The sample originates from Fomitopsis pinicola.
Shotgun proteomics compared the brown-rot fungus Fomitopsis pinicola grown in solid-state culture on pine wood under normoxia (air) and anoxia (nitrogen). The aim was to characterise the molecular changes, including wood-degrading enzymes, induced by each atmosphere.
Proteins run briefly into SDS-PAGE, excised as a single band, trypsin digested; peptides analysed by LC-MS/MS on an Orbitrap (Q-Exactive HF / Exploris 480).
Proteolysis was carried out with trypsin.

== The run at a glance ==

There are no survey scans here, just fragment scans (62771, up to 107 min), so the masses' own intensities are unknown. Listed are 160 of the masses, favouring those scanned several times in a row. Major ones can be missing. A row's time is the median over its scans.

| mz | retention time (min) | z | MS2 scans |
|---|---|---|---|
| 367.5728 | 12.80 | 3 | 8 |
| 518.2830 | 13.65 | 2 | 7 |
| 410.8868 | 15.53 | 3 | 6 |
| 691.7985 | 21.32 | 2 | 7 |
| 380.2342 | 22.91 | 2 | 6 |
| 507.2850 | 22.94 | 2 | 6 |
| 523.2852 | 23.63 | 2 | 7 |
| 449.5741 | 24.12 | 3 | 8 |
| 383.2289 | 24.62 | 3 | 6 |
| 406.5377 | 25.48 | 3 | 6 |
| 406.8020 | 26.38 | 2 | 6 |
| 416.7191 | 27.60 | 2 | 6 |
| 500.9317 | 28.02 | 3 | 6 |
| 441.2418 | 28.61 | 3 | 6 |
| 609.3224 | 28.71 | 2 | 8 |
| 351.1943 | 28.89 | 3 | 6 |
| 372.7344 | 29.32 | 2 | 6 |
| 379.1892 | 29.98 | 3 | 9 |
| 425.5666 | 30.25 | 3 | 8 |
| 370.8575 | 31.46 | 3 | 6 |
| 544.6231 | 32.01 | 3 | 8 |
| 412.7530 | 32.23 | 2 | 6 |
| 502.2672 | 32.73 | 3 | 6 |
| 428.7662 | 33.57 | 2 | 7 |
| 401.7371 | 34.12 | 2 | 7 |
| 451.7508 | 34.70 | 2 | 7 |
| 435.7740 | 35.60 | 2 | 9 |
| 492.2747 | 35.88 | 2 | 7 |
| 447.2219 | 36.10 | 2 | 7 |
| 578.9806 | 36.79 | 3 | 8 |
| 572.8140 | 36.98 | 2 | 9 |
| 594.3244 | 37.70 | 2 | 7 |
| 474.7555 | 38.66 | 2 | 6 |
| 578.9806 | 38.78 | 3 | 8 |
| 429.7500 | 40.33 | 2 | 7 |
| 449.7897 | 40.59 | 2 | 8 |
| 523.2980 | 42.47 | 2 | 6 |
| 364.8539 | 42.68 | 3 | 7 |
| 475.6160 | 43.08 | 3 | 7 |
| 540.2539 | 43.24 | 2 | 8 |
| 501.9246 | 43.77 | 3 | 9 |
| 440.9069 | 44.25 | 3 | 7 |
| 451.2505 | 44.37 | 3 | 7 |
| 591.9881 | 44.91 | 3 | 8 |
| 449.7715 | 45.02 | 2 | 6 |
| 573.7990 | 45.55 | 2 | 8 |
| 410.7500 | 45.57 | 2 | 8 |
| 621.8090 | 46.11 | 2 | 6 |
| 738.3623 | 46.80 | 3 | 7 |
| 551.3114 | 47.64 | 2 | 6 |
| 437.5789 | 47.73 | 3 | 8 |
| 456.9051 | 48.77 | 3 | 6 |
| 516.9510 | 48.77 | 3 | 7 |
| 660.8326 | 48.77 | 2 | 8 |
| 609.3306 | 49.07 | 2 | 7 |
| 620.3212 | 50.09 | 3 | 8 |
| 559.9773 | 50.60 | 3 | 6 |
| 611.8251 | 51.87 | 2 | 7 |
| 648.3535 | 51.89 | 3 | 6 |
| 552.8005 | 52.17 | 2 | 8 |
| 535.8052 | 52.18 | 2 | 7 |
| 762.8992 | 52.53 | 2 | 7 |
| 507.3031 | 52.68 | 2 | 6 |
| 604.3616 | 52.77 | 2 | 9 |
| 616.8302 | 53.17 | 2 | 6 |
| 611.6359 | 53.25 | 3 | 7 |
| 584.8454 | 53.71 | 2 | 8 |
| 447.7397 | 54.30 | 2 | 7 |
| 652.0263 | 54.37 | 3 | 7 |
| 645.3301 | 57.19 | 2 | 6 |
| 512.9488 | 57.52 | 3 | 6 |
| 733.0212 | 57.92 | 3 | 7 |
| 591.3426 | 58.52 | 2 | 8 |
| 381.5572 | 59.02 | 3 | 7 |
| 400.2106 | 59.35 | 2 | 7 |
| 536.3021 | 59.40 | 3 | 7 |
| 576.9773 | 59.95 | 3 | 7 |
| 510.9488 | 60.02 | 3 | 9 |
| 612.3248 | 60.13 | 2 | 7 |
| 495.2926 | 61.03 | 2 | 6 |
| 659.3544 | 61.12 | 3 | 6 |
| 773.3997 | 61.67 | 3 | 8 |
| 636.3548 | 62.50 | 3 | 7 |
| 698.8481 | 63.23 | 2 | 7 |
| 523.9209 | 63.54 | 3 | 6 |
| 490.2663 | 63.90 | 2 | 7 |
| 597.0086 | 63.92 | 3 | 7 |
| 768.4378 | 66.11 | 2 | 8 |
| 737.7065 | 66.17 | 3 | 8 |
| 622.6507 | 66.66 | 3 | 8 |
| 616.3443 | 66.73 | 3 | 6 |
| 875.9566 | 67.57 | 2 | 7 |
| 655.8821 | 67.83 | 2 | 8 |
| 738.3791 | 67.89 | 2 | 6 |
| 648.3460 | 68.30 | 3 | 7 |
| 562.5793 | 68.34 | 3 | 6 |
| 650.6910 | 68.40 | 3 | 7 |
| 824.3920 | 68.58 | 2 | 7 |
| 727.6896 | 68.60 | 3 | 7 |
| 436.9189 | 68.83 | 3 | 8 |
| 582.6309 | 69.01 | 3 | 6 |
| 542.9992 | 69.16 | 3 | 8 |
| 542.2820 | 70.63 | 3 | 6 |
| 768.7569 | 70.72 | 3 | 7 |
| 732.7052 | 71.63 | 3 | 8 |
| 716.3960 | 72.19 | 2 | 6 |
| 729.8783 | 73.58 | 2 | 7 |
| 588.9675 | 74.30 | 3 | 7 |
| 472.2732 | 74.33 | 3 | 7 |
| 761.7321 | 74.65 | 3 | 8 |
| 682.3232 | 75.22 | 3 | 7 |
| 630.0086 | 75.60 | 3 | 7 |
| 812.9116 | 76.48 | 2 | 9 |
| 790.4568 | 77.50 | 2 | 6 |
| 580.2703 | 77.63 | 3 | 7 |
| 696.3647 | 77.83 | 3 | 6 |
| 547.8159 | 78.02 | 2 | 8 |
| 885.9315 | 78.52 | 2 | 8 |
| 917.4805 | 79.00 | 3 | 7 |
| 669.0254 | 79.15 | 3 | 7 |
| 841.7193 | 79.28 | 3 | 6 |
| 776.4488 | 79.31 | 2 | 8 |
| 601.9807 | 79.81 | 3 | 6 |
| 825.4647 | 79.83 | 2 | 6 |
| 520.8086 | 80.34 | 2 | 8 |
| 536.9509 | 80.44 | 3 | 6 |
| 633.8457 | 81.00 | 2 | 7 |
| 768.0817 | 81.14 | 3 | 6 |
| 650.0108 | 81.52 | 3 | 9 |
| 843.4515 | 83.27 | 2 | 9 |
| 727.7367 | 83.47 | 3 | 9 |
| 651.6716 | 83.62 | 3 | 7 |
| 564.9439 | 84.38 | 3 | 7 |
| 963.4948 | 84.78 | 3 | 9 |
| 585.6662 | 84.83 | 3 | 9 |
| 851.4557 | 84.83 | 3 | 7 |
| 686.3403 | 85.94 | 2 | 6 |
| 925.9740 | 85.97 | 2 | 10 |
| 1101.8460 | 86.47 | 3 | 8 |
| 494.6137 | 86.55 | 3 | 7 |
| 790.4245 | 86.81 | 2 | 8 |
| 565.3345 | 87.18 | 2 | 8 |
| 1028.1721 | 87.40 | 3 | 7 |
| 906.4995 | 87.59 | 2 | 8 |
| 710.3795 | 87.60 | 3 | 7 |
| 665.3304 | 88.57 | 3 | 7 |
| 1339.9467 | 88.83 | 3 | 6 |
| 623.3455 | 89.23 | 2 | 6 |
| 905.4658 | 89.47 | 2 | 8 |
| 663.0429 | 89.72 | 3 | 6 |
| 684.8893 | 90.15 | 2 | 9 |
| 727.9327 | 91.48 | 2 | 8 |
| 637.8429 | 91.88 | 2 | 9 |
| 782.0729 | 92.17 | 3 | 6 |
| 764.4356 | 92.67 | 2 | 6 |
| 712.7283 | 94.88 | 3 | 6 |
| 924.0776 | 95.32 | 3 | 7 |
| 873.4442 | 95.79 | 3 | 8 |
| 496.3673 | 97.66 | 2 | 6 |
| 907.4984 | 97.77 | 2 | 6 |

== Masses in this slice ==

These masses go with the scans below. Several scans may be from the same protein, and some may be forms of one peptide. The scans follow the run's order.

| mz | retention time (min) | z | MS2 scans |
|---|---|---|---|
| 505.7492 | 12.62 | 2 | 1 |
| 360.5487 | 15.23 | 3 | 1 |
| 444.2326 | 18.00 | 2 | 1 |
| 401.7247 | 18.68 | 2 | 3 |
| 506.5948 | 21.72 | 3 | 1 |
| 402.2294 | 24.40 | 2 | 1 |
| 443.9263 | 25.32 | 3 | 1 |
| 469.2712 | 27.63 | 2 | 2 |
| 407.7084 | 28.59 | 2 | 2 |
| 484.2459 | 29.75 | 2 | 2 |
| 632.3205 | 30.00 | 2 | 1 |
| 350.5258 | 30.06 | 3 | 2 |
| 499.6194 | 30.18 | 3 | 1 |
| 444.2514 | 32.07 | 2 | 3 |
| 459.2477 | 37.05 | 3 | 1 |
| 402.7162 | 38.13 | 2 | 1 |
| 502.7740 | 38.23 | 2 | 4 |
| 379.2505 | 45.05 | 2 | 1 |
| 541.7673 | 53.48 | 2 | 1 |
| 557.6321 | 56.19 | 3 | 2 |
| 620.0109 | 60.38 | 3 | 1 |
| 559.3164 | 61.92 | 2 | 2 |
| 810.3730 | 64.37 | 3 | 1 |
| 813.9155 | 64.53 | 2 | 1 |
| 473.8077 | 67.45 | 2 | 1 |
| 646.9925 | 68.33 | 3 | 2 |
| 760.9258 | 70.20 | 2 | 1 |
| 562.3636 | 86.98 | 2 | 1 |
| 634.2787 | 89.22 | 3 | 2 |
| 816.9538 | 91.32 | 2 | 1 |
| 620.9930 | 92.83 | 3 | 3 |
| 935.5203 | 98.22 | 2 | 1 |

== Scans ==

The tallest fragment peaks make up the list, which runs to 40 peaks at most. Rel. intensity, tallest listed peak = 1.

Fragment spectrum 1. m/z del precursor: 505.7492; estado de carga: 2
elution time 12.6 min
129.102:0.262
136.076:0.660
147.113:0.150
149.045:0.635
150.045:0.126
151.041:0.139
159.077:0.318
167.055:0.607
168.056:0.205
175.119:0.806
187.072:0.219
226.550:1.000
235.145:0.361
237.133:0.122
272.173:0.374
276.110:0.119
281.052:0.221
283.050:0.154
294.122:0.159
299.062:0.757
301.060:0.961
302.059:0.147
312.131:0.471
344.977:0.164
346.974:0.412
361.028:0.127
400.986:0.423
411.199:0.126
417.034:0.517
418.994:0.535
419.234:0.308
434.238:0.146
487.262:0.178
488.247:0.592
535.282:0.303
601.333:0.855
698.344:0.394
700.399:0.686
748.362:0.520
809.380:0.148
Likeliest peptide: YVSAAAEGSR
Confidence: low, 60%
From: uS12 prolyl 3,4-dihydroxylase (FOMPIDRAFT_1028520, S8FQY9, Fomitopsis schrenkii), if the peptide is right
Fragment matches: 175.119 (y1 +R); 748.362 (y8); 235.145 (a2); 136.076 (imm. Y)

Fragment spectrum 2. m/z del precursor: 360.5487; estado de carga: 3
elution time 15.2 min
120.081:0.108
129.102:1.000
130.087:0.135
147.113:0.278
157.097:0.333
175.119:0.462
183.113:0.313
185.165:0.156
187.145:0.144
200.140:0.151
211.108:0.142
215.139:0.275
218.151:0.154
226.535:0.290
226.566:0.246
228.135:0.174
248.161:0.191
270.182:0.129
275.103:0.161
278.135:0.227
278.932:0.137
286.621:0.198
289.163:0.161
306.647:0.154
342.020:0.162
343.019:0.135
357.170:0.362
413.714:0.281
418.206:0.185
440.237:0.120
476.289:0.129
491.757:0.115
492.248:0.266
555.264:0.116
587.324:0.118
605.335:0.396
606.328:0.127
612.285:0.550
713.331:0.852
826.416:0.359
Likeliest peptide: no confident match
Some peaks fit a peptide that may have been co-isolated: VGVLTGHENR (3+), giving 157.097 (b2); 175.119 (y1); 289.163 (y2); 418.206 (y3); 555.264 (y4); 612.285 (y5); 713.331 (y6); 826.416 (y7)

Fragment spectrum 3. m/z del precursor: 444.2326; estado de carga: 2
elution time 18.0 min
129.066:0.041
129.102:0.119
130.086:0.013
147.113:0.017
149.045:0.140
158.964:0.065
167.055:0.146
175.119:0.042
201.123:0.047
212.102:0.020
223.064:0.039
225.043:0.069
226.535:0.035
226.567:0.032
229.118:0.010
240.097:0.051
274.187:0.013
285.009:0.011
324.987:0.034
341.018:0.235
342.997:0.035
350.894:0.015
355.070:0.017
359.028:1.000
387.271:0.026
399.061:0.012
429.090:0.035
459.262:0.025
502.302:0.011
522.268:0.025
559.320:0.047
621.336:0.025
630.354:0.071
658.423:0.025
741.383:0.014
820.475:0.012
Likeliest peptide: EQAGDIVR
Confidence: fairly high, 90%
From: Histidine kinase/HSP90-like ATPase domain-containing protein (FOMPIDRAFT_1022261, S8EHG1, Fomitopsis schrenkii)
Fragment matches: 175.119 (y1 +R); 274.187 (y2 +V); 387.271 (y3 +I); 502.302 (y4 +D); 559.320 (y5 +G); 630.354 (y6 +A); 741.383 (y7-NH3); 240.097 (b2-H2O)

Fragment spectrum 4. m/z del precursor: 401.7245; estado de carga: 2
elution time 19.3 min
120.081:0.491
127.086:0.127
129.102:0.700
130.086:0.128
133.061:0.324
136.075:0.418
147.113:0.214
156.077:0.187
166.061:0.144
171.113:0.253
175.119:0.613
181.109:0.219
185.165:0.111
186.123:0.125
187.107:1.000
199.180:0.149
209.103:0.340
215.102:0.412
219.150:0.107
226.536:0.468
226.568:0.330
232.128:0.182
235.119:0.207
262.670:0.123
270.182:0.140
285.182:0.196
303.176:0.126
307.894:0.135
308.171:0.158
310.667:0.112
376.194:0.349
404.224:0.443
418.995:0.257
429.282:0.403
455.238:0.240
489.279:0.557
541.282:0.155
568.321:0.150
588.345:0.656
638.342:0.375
Likeliest peptide: DVVISNR
Confidence: low, 60%
From: Histidine kinase/HSP90-like ATPase domain-containing protein (FOMPIDRAFT_1022261, S8EHG1, Fomitopsis schrenkii), if the peptide is right
Fragment matches: 175.119 (y1 +R); 376.194 (y3 +SN); 489.279 (y4 +I); 588.345 (y5 +V); 215.102 (b2 +DV); 187.107 (a2)
Further peaks fit a co-eluting peptide: HAVFLPHTAGR (3+), giving 209.103 (b2); 303.176 (y3); 308.171 (b3); 404.224 (y4); 455.238 (b4); 541.282 (y5); 568.321 (b5)

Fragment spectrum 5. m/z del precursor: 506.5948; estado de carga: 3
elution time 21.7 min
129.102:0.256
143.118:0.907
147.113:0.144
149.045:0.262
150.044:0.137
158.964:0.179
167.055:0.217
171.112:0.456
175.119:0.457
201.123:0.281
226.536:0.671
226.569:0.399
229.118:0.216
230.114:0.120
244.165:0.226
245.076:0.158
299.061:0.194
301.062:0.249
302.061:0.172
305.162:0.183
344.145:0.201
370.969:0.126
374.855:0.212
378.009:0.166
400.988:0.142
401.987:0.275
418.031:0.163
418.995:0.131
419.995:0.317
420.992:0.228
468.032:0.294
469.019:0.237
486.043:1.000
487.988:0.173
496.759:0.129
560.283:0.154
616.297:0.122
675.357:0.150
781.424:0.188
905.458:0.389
Likeliest peptide: AVVEDVTESDKTPK
Confidence: fairly high, 90%
From: Histidine kinase/HSP90-like ATPase domain-containing protein (FOMPIDRAFT_1022261, S8EHG1, Fomitopsis schrenkii)
Fragment matches: 147.113 (y1 +K); 244.165 (y2 +P); 905.458 (y8); 560.283 (y10++ +DV); 171.112 (b2 +AV); 129.102 (y1-H2O); 143.118 (a2); 344.145 (internal VED)

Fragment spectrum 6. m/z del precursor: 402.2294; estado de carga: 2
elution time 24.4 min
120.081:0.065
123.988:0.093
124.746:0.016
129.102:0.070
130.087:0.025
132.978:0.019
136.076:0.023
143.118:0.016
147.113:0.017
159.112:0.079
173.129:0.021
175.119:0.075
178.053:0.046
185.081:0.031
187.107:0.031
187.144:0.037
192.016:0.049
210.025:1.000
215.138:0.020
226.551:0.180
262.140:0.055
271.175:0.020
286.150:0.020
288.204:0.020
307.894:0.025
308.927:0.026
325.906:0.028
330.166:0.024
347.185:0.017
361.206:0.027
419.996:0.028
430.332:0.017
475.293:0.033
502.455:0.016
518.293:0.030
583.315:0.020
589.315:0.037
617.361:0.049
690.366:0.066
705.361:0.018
Likeliest peptide: ITDLVDK
Confidence: fairly high, 90%
From: Histidine kinase/HSP90-like ATPase domain-containing protein (FOMPIDRAFT_1022261, S8EHG1, Fomitopsis schrenkii)
Fragment matches: 147.113 (y1 +K); 262.140 (y2 +D); 361.206 (y3 +V); 589.315 (y5 +DL); 690.366 (y6 +T); 215.138 (b2 +IT); 330.166 (b3 +D); 129.102 (y1-H2O); 130.087 (y1-NH3); 187.144 (a2)

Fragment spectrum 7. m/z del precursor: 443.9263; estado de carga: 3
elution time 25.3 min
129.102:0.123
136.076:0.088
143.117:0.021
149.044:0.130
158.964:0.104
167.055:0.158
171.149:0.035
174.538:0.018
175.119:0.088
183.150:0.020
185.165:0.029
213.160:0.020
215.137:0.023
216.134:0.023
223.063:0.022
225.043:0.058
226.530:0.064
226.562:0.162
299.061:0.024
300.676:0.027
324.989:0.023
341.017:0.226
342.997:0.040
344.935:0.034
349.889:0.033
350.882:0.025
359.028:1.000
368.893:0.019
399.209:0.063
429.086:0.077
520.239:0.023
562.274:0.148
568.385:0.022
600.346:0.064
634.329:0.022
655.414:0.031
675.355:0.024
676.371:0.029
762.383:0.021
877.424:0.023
Likeliest peptide: KIVINSLYSHR
Confidence: high, 99%
From: Histidine kinase/HSP90-like ATPase domain-containing protein (FOMPIDRAFT_1022261, S8EHG1, Fomitopsis schrenkii)
Fragment matches: 175.119 (y1 +R); 399.209 (y3 +SH); 562.274 (y4 +Y); 675.355 (y5 +L); 762.383 (y6 +S); 568.385 (b5); 655.414 (b6 +S); 136.076 (imm. Y)

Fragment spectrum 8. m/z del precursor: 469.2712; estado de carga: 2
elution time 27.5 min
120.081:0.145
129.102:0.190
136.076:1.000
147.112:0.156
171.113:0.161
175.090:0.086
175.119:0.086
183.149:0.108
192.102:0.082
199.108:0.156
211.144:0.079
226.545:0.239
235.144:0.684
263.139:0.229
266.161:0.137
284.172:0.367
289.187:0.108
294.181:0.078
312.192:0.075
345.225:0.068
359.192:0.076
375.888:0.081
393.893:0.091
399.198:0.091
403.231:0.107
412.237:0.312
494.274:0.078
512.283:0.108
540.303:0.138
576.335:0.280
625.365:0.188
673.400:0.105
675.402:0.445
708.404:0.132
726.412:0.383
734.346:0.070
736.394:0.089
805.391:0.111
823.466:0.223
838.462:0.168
Likeliest peptide: VYVSSLAAK
Confidence: high, 99%
From: Histidine kinase/HSP90-like ATPase domain-containing protein (FOMPIDRAFT_1022261, S8EHG1, Fomitopsis schrenkii)
Fragment matches: 147.112 (y1 +K); 289.187 (y3 +AA); 576.335 (y6 +SSL); 675.402 (y7 +V); 838.462 (y8 +Y); 263.139 (b2 +VY); 129.102 (y1-H2O); 235.144 (a2); 359.192 (internal SSLA); 136.076 (imm. Y)
Further peaks fit a co-eluting peptide: IPTLIDHK (2+), giving 211.144 (b2); 284.172 (y2); 312.192 (b3); 399.198 (y3); 512.283 (y4); 625.365 (y5); 726.412 (y6); 823.466 (y7)

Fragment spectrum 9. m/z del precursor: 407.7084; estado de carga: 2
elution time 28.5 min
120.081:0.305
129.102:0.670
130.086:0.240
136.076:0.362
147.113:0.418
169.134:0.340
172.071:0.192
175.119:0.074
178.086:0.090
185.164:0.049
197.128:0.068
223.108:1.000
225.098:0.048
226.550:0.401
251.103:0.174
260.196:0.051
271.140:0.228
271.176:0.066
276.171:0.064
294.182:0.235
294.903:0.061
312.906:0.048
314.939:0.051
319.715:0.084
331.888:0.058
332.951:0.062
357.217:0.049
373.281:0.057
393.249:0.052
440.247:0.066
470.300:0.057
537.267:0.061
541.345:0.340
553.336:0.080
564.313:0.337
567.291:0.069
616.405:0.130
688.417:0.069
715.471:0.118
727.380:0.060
Likeliest peptide: SYGNVFK
Confidence: high, 99%
From: Histidine kinase/HSP90-like ATPase domain-containing protein (FOMPIDRAFT_1022261, S8EHG1, Fomitopsis schrenkii)
Fragment matches: 147.113 (y1 +K); 294.182 (y2 +F); 393.249 (y3 +V); 564.313 (y5 +GN); 727.380 (y6 +Y); 251.103 (b2 +SY); 129.102 (y1-H2O); 130.086 (y1-NH3); 276.171 (y2-H2O); 223.108 (a2); 172.071 (internal GN); 271.140 (internal GNV); 120.081 (imm. F); 136.076 (imm. Y)

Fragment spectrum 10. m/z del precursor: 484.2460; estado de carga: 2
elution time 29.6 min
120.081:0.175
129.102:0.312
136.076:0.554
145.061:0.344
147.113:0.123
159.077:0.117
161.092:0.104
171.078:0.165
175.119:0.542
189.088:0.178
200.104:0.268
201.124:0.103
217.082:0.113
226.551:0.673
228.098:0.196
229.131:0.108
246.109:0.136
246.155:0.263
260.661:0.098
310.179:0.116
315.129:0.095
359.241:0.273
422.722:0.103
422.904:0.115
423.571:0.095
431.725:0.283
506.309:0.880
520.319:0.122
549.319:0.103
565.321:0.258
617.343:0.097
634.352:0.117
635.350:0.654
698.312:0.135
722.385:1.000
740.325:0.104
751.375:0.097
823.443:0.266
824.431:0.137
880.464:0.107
Likeliest peptide: SGTSEFLAR
Confidence: high, 99%
From: Histidine kinase/HSP90-like ATPase domain-containing protein (FOMPIDRAFT_1022261, S8EHG1, Fomitopsis schrenkii)
Fragment matches: 175.119 (y1 +R); 246.155 (y2 +A); 359.241 (y3 +L); 506.309 (y4 +F); 635.350 (y5 +E); 722.385 (y6 +S); 880.464 (y8 +GT); 145.061 (b2 +SG); 246.109 (b3 +T); 229.131 (y2-NH3); 617.343 (y5-H2O); 431.725 (y8-H2O++); 228.098 (b3-H2O); 315.129 (b4-H2O); 159.077 (internal GT); 161.092 (internal TS-CO); 171.078 (internal TS-H2O); 189.088 (internal TS); 217.082 (internal SE); 120.081 (imm. F)

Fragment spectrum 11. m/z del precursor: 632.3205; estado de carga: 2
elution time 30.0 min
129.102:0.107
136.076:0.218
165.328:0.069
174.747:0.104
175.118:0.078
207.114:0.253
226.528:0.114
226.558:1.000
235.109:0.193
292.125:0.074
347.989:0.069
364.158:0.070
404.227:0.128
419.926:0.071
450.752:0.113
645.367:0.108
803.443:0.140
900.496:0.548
Likeliest peptide: YAEPSAQLSAAR
Confidence: high, 99%
From: VHS domain-containing protein (DAEQUDRAFT_734075, A0A165KJI1, Daedalea quercina)
Fragment matches: 175.118 (y1 +R); 404.227 (y4 +SAA); 645.367 (y6 +QL); 803.443 (y8 +SA); 900.496 (y9 +P); 450.752 (y9++); 235.109 (b2 +YA); 364.158 (b3 +E); 207.114 (a2); 136.076 (imm. Y)

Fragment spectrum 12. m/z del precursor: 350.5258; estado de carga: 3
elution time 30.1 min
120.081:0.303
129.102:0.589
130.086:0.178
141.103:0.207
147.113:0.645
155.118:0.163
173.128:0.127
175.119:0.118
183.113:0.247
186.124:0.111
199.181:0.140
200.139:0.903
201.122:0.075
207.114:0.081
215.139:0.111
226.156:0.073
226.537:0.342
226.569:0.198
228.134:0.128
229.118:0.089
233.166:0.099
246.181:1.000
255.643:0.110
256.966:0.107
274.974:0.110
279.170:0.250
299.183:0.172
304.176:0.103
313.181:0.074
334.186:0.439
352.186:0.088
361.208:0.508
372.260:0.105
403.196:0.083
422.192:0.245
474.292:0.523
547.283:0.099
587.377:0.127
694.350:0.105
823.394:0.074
Likeliest peptide: no peptide assigned

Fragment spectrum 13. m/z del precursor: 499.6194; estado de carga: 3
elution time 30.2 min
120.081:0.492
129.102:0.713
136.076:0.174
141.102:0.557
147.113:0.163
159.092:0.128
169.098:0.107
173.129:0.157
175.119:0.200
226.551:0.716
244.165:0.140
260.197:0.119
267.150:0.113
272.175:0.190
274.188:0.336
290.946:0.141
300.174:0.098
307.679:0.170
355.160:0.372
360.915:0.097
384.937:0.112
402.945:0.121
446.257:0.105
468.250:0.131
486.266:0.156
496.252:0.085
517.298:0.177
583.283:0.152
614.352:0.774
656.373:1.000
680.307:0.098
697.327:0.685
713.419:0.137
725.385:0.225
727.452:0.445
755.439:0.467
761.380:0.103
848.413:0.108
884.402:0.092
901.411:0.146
Likeliest peptide: VRTELGVQPAGEIK
Confidence: high, 99%
From: NmrA-like domain-containing protein (FOMPIDRAFT_1025493, S8DYP4, Fomitopsis schrenkii)
Fragment matches: 147.113 (y1 +K); 260.197 (y2 +I); 446.257 (y4 +GE); 517.298 (y5 +A); 614.352 (y6 +P); 307.679 (y6++); 486.266 (b4); 300.174 (b5++ +L); 656.373 (b6 +G); 755.439 (b7 +V); 129.102 (y1-H2O); 725.385 (y7-NH3); 120.081 (b2-NH3++); 468.250 (b4-H2O); 355.160 (internal PAGE)

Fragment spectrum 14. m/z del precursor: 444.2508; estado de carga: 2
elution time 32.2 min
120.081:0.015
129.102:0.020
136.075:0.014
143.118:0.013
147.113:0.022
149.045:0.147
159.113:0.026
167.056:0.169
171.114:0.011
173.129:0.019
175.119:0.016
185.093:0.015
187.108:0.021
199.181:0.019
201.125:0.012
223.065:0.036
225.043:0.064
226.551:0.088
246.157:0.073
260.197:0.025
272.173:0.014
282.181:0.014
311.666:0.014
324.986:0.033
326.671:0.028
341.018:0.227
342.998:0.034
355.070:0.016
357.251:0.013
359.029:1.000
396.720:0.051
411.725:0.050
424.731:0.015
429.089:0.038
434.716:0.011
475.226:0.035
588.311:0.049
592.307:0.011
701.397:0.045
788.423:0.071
Likeliest peptide: VSLLNDAR
Confidence: medium, 70%
Not ruled out: VSLINDAR - very low, 20%
These differ only by I and L, which have the same mass.
From: tripeptidyl-peptidase II (FOMPIDRAFT_1023152, S8FJT9, Fomitopsis schrenkii)
Fragment matches, assuming the first: 175.119 (y1 +R); 246.157 (y2 +A); 475.226 (y4 +ND); 588.311 (y5 +L); 701.397 (y6 +L); 788.423 (y7 +S); 187.108 (b2 +VS); 282.181 (b3-H2O); 159.113 (a2)

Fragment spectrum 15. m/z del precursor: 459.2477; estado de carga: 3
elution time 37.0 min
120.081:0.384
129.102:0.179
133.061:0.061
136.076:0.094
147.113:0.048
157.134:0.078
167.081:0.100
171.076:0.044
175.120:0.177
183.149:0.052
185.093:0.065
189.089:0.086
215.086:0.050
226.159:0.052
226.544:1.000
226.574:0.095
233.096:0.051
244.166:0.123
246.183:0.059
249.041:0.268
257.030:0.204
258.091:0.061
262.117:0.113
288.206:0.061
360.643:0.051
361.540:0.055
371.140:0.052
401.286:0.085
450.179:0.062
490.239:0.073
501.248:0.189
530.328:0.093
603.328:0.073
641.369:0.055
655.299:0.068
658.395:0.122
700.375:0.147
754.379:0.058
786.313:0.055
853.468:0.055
Likeliest peptide: no reliable match

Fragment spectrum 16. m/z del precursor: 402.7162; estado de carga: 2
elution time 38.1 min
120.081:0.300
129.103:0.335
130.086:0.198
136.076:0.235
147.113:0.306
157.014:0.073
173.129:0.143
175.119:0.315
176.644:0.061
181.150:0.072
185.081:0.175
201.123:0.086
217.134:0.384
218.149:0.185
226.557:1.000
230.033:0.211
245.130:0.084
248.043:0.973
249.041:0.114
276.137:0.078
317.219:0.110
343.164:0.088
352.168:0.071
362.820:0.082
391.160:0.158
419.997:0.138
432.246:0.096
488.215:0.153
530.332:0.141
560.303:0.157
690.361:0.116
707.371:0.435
Likeliest peptide: PFQDVAK
Confidence: high, 99%
From: Histidine kinase/HSP90-like ATPase domain-containing protein (FOMPIDRAFT_1022261, S8EHG1, Fomitopsis schrenkii)
Fragment matches: 147.113 (y1 +K); 218.149 (y2 +A); 317.219 (y3 +V); 432.246 (y4 +D); 560.303 (y5 +Q); 707.371 (y6 +F); 245.130 (b2 +PF); 488.215 (b4 +QD); 129.103 (y1-H2O); 130.086 (y1-NH3); 201.123 (y2-NH3); 217.134 (a2); 343.164 (internal QDV); 391.160 (internal FQD); 120.081 (imm. F)

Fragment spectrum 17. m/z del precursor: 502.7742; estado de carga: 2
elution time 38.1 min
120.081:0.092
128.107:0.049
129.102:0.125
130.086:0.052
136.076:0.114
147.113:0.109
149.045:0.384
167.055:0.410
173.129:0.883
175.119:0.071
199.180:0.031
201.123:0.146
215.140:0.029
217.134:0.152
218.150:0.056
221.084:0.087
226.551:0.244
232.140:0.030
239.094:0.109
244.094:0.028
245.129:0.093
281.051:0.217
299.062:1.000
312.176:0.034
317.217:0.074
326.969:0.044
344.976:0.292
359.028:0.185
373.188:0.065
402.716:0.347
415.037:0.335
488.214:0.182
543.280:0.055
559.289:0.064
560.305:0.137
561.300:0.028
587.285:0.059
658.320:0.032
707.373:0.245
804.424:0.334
Compared with scan 16, this peptide measures about 200.12 Da heavier. Recurring here: scan 16's y1, y2, y3, y5 and y6.
Likeliest peptide: TVPFQDVAK
Confidence: high, 99%
From: Histidine kinase/HSP90-like ATPase domain-containing protein (FOMPIDRAFT_1022261, S8EHG1, Fomitopsis schrenkii)
Fragment matches: 147.113 (y1 +K); 218.150 (y2 +A); 317.217 (y3 +V); 560.305 (y5 +QD); 707.373 (y6 +F); 804.424 (y7 +P); 402.716 (y7++); 201.123 (b2 +TV); 129.102 (y1-H2O); 130.086 (y1-NH3); 543.280 (y5-NH3); 173.129 (a2); 373.188 (internal PFQ); 488.214 (internal PFQD); 587.285 (internal PFQDV); 658.320 (internal PFQDVA); 120.081 (imm. F)

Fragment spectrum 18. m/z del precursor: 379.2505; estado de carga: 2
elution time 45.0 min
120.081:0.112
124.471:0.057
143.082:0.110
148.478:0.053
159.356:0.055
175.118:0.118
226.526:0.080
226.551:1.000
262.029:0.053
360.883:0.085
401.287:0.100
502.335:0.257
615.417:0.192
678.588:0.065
Likeliest peptide: AALTLLR
Confidence: high, 99%
From: AP-2 complex subunit alpha (FOMPIDRAFT_135149, S8FSY9, Fomitopsis schrenkii)
Fragment matches: 175.118 (y1 +R); 401.287 (y3 +LL); 502.335 (y4 +T); 615.417 (y5 +L); 143.082 (b2 +AA)

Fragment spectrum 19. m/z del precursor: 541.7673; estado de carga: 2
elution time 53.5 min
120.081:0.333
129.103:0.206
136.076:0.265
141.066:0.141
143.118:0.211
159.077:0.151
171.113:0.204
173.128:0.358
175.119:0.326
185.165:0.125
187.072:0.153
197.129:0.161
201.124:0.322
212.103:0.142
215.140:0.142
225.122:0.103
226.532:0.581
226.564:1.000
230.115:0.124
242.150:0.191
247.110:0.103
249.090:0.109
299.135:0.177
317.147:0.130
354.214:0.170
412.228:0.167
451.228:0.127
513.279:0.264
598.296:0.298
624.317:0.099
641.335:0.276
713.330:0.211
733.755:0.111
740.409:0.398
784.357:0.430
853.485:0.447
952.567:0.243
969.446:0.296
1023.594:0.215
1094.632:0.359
Likeliest peptide: LGQADFFER
Confidence: high, 99%
From: AP-2 complex subunit alpha (FOMPIDRAFT_135149, S8FSY9, Fomitopsis schrenkii)
Fragment matches: 175.119 (y1 +R); 451.228 (y3 +FE); 598.296 (y4 +F); 713.330 (y5 +D); 784.357 (y6 +A); 969.446 (y8 +GQ); 171.113 (b2 +LG); 143.118 (a2); 120.081 (imm. F)
Further peaks fit a co-eluting peptide: LSGTAVAAVLVQTGHAK (3+), giving 201.124 (b2); 412.228 (y4); 513.279 (y5); 641.335 (y6); 740.409 (y7); 853.485 (y8); 1023.594 (y10); 1094.632 (y11)

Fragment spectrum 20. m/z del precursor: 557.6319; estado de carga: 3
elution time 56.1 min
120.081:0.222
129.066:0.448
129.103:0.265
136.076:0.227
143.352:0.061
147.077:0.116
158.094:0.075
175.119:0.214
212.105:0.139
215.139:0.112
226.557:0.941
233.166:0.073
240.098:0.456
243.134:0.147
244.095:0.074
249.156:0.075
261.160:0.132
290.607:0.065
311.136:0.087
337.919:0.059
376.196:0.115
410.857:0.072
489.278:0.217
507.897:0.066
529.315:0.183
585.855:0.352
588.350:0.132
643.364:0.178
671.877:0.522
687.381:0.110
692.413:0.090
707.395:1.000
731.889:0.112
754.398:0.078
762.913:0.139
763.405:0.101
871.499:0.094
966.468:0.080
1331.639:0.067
Likeliest peptide: EQAGDIVRDVVISNR
Confidence: high, 99%
From: Histidine kinase/HSP90-like ATPase domain-containing protein (FOMPIDRAFT_1022261, S8EHG1, Fomitopsis schrenkii)
Fragment matches: 175.119 (y1 +R); 376.196 (y3 +SN); 489.278 (y4 +I); 588.350 (y5 +V); 529.315 (y9++); 585.855 (y10++ +I); 643.364 (y11++ +D); 671.877 (y12++ +G); 707.395 (y13++ +A); 158.094 (y1-NH3); 762.913 (y14-NH3++); 240.098 (b2-H2O); 311.136 (b3-H2O); 966.468 (b9-H2O); 129.066 (internal AG); 244.095 (internal AGD)

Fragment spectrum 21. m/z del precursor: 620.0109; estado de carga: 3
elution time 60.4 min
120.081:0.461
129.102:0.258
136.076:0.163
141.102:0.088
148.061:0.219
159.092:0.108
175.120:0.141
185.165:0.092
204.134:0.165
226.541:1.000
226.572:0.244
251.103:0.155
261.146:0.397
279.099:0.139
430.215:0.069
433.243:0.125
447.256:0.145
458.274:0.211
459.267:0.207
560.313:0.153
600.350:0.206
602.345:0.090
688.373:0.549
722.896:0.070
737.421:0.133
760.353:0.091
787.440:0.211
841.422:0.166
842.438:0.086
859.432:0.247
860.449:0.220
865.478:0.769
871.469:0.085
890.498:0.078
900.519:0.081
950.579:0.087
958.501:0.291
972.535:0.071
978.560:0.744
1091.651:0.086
Likeliest peptide: LSHASYTVVLVGATGGLGR
Confidence: high, 99%
From: NmrA-like domain-containing protein (FOMPIDRAFT_1025493, S8DYP4, Fomitopsis schrenkii)
Fragment matches: 175.120 (y1 +R); 459.267 (y5); 560.313 (y6 +T); 688.373 (y8 +GA); 787.440 (y9 +V); 900.519 (y10 +L); 600.350 (y13++ +TVV); 760.353 (b7); 859.432 (b8 +V); 430.215 (b8++); 958.501 (b9 +V); 841.422 (b8-H2O); 136.076 (imm. Y)

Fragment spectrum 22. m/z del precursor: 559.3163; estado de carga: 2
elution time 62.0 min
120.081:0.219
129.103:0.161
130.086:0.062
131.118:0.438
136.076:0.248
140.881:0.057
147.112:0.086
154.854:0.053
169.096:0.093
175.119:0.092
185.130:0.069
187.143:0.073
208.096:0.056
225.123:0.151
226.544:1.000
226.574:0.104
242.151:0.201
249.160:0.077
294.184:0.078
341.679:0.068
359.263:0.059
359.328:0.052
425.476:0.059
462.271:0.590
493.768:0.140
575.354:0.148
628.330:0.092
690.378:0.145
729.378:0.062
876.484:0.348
Likeliest peptide: LQSVDLPAFK
Confidence: high, 99%
From: NmrA-like domain-containing protein (FOMPIDRAFT_1025493, S8DYP4, Fomitopsis schrenkii)
Fragment matches: 147.112 (y1 +K); 294.184 (y2 +F); 462.271 (y4 +PA); 575.354 (y5 +L); 690.378 (y6 +D); 876.484 (y8 +SV); 242.151 (b2 +LQ); 129.103 (y1-H2O); 130.086 (y1-NH3); 493.768 (y9-H2O++); 225.123 (b2-NH3); 169.096 (internal PA); 120.081 (imm. F)

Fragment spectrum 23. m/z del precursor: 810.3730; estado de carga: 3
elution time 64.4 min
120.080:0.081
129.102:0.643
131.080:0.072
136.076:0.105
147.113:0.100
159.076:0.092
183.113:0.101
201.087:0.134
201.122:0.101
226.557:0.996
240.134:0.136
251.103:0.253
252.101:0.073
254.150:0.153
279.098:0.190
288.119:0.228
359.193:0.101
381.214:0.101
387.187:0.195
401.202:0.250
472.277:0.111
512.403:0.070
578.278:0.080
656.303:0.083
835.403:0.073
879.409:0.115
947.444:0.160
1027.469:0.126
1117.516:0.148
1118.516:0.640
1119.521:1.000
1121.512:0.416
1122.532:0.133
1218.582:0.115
Likeliest peptide: DYEKPLAWDHFSGDSGSGVSFK
Confidence: fairly high, 90%
From: Histidine kinase/HSP90-like ATPase domain-containing protein (FOMPIDRAFT_1022261, S8EHG1, Fomitopsis schrenkii)
Fragment matches: 147.113 (y1 +K); 381.214 (y3 +SF); 1027.469 (y11); 656.303 (y13++ +HF); 947.444 (y18++); 279.098 (b2 +DY); 1118.516 (b9); 129.102 (y1-H2O); 251.103 (a2); 120.080 (imm. F); 136.076 (imm. Y)

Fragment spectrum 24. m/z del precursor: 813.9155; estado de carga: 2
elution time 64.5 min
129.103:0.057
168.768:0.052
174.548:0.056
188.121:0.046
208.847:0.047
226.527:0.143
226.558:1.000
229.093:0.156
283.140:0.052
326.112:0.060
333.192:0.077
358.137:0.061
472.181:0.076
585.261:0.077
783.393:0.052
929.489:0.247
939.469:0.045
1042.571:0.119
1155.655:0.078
Likeliest peptide: NNNELINPGQSIWK
Confidence: fairly high, 90%
From: NmrA-like domain-containing protein (FOMPIDRAFT_1025493, S8DYP4, Fomitopsis schrenkii)
Fragment matches: 333.192 (y2 +WK); 929.489 (y8); 1042.571 (y9 +I); 1155.655 (y10 +L); 229.093 (b2 +NN); 472.181 (b4 +NE); 585.261 (b5 +L); 129.103 (y1-H2O); 326.112 (b3-NH3); 283.140 (internal PGQ); 358.137 (internal NNE)

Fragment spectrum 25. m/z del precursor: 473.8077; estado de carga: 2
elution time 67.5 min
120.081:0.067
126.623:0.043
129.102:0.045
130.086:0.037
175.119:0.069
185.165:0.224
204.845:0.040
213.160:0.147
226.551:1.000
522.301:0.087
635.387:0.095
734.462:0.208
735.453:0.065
Likeliest peptide: LVVLYALR
Confidence: high, 99%
From: Sec1-like protein (DAEQUDRAFT_719015, A0A165KZ49, Daedalea quercina)
Fragment matches: 175.119 (y1 +R); 522.301 (y4 +YAL); 635.387 (y5 +L); 734.462 (y6 +V); 213.160 (b2 +LV); 185.165 (a2)

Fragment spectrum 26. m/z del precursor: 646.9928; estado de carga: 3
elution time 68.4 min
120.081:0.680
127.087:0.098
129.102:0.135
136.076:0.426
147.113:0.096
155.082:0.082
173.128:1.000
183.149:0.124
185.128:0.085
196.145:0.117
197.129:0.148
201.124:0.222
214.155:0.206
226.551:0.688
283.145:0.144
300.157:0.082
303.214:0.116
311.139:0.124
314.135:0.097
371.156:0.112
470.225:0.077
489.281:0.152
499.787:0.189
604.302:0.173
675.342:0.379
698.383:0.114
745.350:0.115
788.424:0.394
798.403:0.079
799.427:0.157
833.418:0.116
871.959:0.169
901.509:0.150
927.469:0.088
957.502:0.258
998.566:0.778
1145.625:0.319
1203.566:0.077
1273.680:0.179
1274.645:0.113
Likeliest peptide: QIFYLADMGTTTEHLAK
Confidence: fairly high, 90%
From: Histidine kinase/HSP90-like ATPase domain-containing protein (FOMPIDRAFT_1022261, S8EHG1, Fomitopsis schrenkii)
Fragment matches: 147.113 (y1 +K); 698.383 (y6); 799.427 (y7 +T); 957.502 (y9 +GT); 1203.566 (y11 +DM); 604.302 (y16+++); 129.102 (y1-H2O); 201.124 (y2-NH3); 833.418 (b7-H2O); 214.155 (a2); 300.157 (internal LAD); 120.081 (imm. F); 136.076 (imm. Y)

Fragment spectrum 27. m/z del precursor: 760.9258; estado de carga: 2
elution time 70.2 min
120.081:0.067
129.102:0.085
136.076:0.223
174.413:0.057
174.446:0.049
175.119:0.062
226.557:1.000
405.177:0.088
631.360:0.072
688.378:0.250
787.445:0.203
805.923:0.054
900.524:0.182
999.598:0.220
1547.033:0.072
Relative to scan 21, the neutral mass is about 337.17 Da lighter. Recurring here: scan 21's y1, y8, y9 and y10.
Likeliest peptide: ASYTVVLVGATGGLGR
Confidence: fairly high, 90%
From: NmrA-like domain-containing protein (FOMPIDRAFT_1025493, S8DYP4, Fomitopsis schrenkii)
Fragment matches: 175.119 (y1 +R); 631.360 (y7); 688.378 (y8 +G); 787.445 (y9 +V); 900.524 (y10 +L); 999.598 (y11 +V); 405.177 (b4-H2O); 136.076 (imm. Y)

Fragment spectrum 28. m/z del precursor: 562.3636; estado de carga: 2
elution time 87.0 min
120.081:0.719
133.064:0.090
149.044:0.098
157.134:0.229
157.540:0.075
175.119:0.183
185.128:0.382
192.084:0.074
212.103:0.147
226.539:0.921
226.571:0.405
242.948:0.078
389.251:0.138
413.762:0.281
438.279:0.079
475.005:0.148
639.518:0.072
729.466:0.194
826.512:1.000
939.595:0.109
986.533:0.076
Likeliest peptide: ALLPNLLTLR
Confidence: high, 99%
From: uS12 prolyl 3,4-dihydroxylase (FOMPIDRAFT_1028520, S8FQY9, Fomitopsis schrenkii)
Fragment matches: 175.119 (y1 +R); 389.251 (y3 +TL); 729.466 (y6 +NLL); 826.512 (y7 +P); 413.762 (y7++); 939.595 (y8 +L); 185.128 (b2 +AL); 157.134 (a2); 212.103 (internal PN)

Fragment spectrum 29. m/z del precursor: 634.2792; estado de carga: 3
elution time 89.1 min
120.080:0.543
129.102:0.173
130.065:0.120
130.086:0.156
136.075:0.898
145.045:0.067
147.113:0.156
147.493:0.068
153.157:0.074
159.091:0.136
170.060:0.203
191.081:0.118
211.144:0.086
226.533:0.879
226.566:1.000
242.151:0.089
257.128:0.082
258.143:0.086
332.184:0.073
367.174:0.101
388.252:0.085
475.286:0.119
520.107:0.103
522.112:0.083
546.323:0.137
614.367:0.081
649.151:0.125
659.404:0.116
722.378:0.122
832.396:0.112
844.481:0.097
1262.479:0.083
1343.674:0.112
Likeliest peptide: no confident match

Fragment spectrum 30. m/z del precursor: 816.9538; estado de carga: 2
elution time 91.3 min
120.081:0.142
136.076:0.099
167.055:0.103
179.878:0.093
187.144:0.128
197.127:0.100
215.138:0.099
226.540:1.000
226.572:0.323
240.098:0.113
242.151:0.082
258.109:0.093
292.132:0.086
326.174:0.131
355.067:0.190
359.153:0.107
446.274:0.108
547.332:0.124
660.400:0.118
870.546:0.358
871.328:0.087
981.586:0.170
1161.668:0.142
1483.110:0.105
Likeliest peptide: LTEQYQPLLTWLK
Confidence: high, 99%
From: Histidine kinase/HSP90-like ATPase domain-containing protein (FOMPIDRAFT_1022261, S8EHG1, Fomitopsis schrenkii)
Fragment matches: 446.274 (y3 +WLK); 547.332 (y4 +T); 660.400 (y5 +L); 870.546 (y7 +PL); 1161.668 (y9 +YQ); 215.138 (b2 +LT); 981.586 (y8-NH3); 197.127 (b2-H2O); 326.174 (b3-H2O); 187.144 (a2); 359.153 (internal TEQ); 136.076 (imm. Y)

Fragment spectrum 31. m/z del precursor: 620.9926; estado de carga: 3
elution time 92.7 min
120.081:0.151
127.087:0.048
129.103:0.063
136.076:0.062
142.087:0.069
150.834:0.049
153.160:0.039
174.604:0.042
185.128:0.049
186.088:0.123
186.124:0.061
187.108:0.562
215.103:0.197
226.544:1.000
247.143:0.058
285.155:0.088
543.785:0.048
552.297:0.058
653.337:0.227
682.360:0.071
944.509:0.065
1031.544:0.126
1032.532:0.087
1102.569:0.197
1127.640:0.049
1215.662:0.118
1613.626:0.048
Likeliest peptide: DVANVFLASYKPFFSR
Confidence: fairly high, 90%
From: NmrA-like domain-containing protein (FOMPIDRAFT_1025493, S8DYP4, Fomitopsis schrenkii)
Fragment matches: 653.337 (y5); 944.509 (y7 +YK); 1031.544 (y8 +S); 1102.569 (y9 +A); 1215.662 (y10 +L); 215.103 (b2 +DV); 187.108 (a2); 185.128 (internal LA); 186.088 (internal AN); 247.143 (internal VF); 285.155 (internal VAN); 120.081 (imm. F); 136.076 (imm. Y)

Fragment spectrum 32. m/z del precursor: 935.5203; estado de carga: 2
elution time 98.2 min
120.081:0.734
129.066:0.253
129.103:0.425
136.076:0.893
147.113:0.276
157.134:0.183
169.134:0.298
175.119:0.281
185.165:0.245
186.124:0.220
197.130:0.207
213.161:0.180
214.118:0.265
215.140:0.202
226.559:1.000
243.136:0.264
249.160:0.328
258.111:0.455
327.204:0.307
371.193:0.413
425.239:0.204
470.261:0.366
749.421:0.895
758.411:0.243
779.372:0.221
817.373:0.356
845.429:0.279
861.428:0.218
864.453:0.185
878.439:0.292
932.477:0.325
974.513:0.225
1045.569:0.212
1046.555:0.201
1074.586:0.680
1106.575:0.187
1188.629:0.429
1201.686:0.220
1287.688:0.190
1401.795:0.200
Likeliest peptide: GAELVLVNPLDPVASFTK
Confidence: high, 99%
From: a variant or close relative of NmrA-like domain-containing protein (FOMPIDRAFT_1025493, S8DYP4, Fomitopsis schrenkii)
Fragment matches: 147.113 (y1 +K); 749.421 (y7); 864.453 (y8 +D); 1074.586 (y10 +PL); 1188.629 (y11 +N); 1287.688 (y12 +V); 129.066 (b2 +GA); 258.111 (b3 +E); 371.193 (b4 +L); 470.261 (b5 +V); 129.103 (y1-H2O); 327.204 (internal LVN); 425.239 (internal LDPV); 120.081 (imm. F)

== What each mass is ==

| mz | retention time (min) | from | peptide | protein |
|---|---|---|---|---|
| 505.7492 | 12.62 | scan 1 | YVSAAAEGSR (uncertain) | uS12 prolyl 3,4-dihydroxylase (S8FQY9), if the peptide is right |
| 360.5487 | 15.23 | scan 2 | unknown | - |
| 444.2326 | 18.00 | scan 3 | EQAGDIVR | Histidine kinase/HSP90-like ATPase domain-containing protein (S8EHG1) |
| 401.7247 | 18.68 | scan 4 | DVVISNR (uncertain) | Histidine kinase/HSP90-like ATPase domain-containing protein (S8EHG1), if the peptide is right |
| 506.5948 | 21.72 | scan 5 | AVVEDVTESDKTPK | Histidine kinase/HSP90-like ATPase domain-containing protein (S8EHG1) |
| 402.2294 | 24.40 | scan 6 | ITDLVDK | Histidine kinase/HSP90-like ATPase domain-containing protein (S8EHG1) |
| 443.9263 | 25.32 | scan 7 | KIVINSLYSHR | Histidine kinase/HSP90-like ATPase domain-containing protein (S8EHG1) |
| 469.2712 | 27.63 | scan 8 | VYVSSLAAK | Histidine kinase/HSP90-like ATPase domain-containing protein (S8EHG1) |
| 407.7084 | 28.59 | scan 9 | SYGNVFK | Histidine kinase/HSP90-like ATPase domain-containing protein (S8EHG1) |
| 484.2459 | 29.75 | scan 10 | SGTSEFLAR | Histidine kinase/HSP90-like ATPase domain-containing protein (S8EHG1) |
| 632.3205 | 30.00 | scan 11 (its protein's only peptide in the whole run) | YAEPSAQLSAAR | VHS domain-containing protein (A0A165KJI1) (rests on one peptide) |
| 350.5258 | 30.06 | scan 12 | unknown | - |
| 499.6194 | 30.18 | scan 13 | VRTELGVQPAGEIK | NmrA-like domain-containing protein (S8DYP4) |
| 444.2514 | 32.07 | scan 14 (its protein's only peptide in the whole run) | VSLLNDAR (I or L uncertain) | tripeptidyl-peptidase II (S8FJT9) (rests on one peptide) |
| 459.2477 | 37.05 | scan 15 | unknown | - |
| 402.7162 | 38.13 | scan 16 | PFQDVAK | Histidine kinase/HSP90-like ATPase domain-containing protein (S8EHG1) |
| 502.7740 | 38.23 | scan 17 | TVPFQDVAK | Histidine kinase/HSP90-like ATPase domain-containing protein (S8EHG1) |
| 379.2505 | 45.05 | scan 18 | AALTLLR | AP-2 complex subunit alpha (S8FSY9) |
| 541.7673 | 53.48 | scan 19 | LGQADFFER | AP-2 complex subunit alpha (S8FSY9) |
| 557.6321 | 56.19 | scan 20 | EQAGDIVRDVVISNR | Histidine kinase/HSP90-like ATPase domain-containing protein (S8EHG1) |
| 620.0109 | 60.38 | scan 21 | LSHASYTVVLVGATGGLGR | NmrA-like domain-containing protein (S8DYP4) |
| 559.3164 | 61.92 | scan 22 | LQSVDLPAFK | NmrA-like domain-containing protein (S8DYP4) |
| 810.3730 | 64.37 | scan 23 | DYEKPLAWDHFSGDSGSGVSFK | Histidine kinase/HSP90-like ATPase domain-containing protein (S8EHG1) |
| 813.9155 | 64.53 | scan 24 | NNNELINPGQSIWK | NmrA-like domain-containing protein (S8DYP4) |
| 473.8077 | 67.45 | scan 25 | LVVLYALR | Sec1-like protein (A0A165KZ49) |
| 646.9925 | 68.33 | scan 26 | QIFYLADMGTTTEHLAK | Histidine kinase/HSP90-like ATPase domain-containing protein (S8EHG1) |
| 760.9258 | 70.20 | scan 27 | ASYTVVLVGATGGLGR | NmrA-like domain-containing protein (S8DYP4) |
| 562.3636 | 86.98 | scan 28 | ALLPNLLTLR | uS12 prolyl 3,4-dihydroxylase (S8FQY9) |
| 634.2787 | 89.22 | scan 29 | unknown | - |
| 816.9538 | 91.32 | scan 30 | LTEQYQPLLTWLK | Histidine kinase/HSP90-like ATPase domain-containing protein (S8EHG1) |
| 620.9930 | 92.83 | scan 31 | DVANVFLASYKPFFSR | NmrA-like domain-containing protein (S8DYP4) |
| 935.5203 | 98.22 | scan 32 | GAELVLVNPLDPVASFTK | a variant or close relative of NmrA-like domain-containing protein (S8DYP4) |

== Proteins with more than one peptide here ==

- Scans 3, 5, 6, 7, 8, 9, 10, 16, 17, 20, 23, 26 and 30: 13 peptides of Histidine kinase/HSP90-like ATPase domain-containing protein (FOMPIDRAFT_1022261, S8EHG1, Fomitopsis schrenkii). These scans cover residues 43-53, 128-136, 166-174, 229-235, 274-287, 328-349, 455-461, 503-519, 553-561 and 583-610 of its 800 residues. Scan 4 may belong here too.
- Scans 13, 21, 22, 24, 27, 31 and 32: 7 peptides of NmrA-like domain-containing protein (FOMPIDRAFT_1025493, S8DYP4, Fomitopsis schrenkii) or of its close relatives.
- Scans 18 and 19: 2 peptides of AP-2 complex subunit alpha (FOMPIDRAFT_135149, S8FSY9, Fomitopsis schrenkii). These scans cover residues 162-168 and 824-832 of its 942 residues.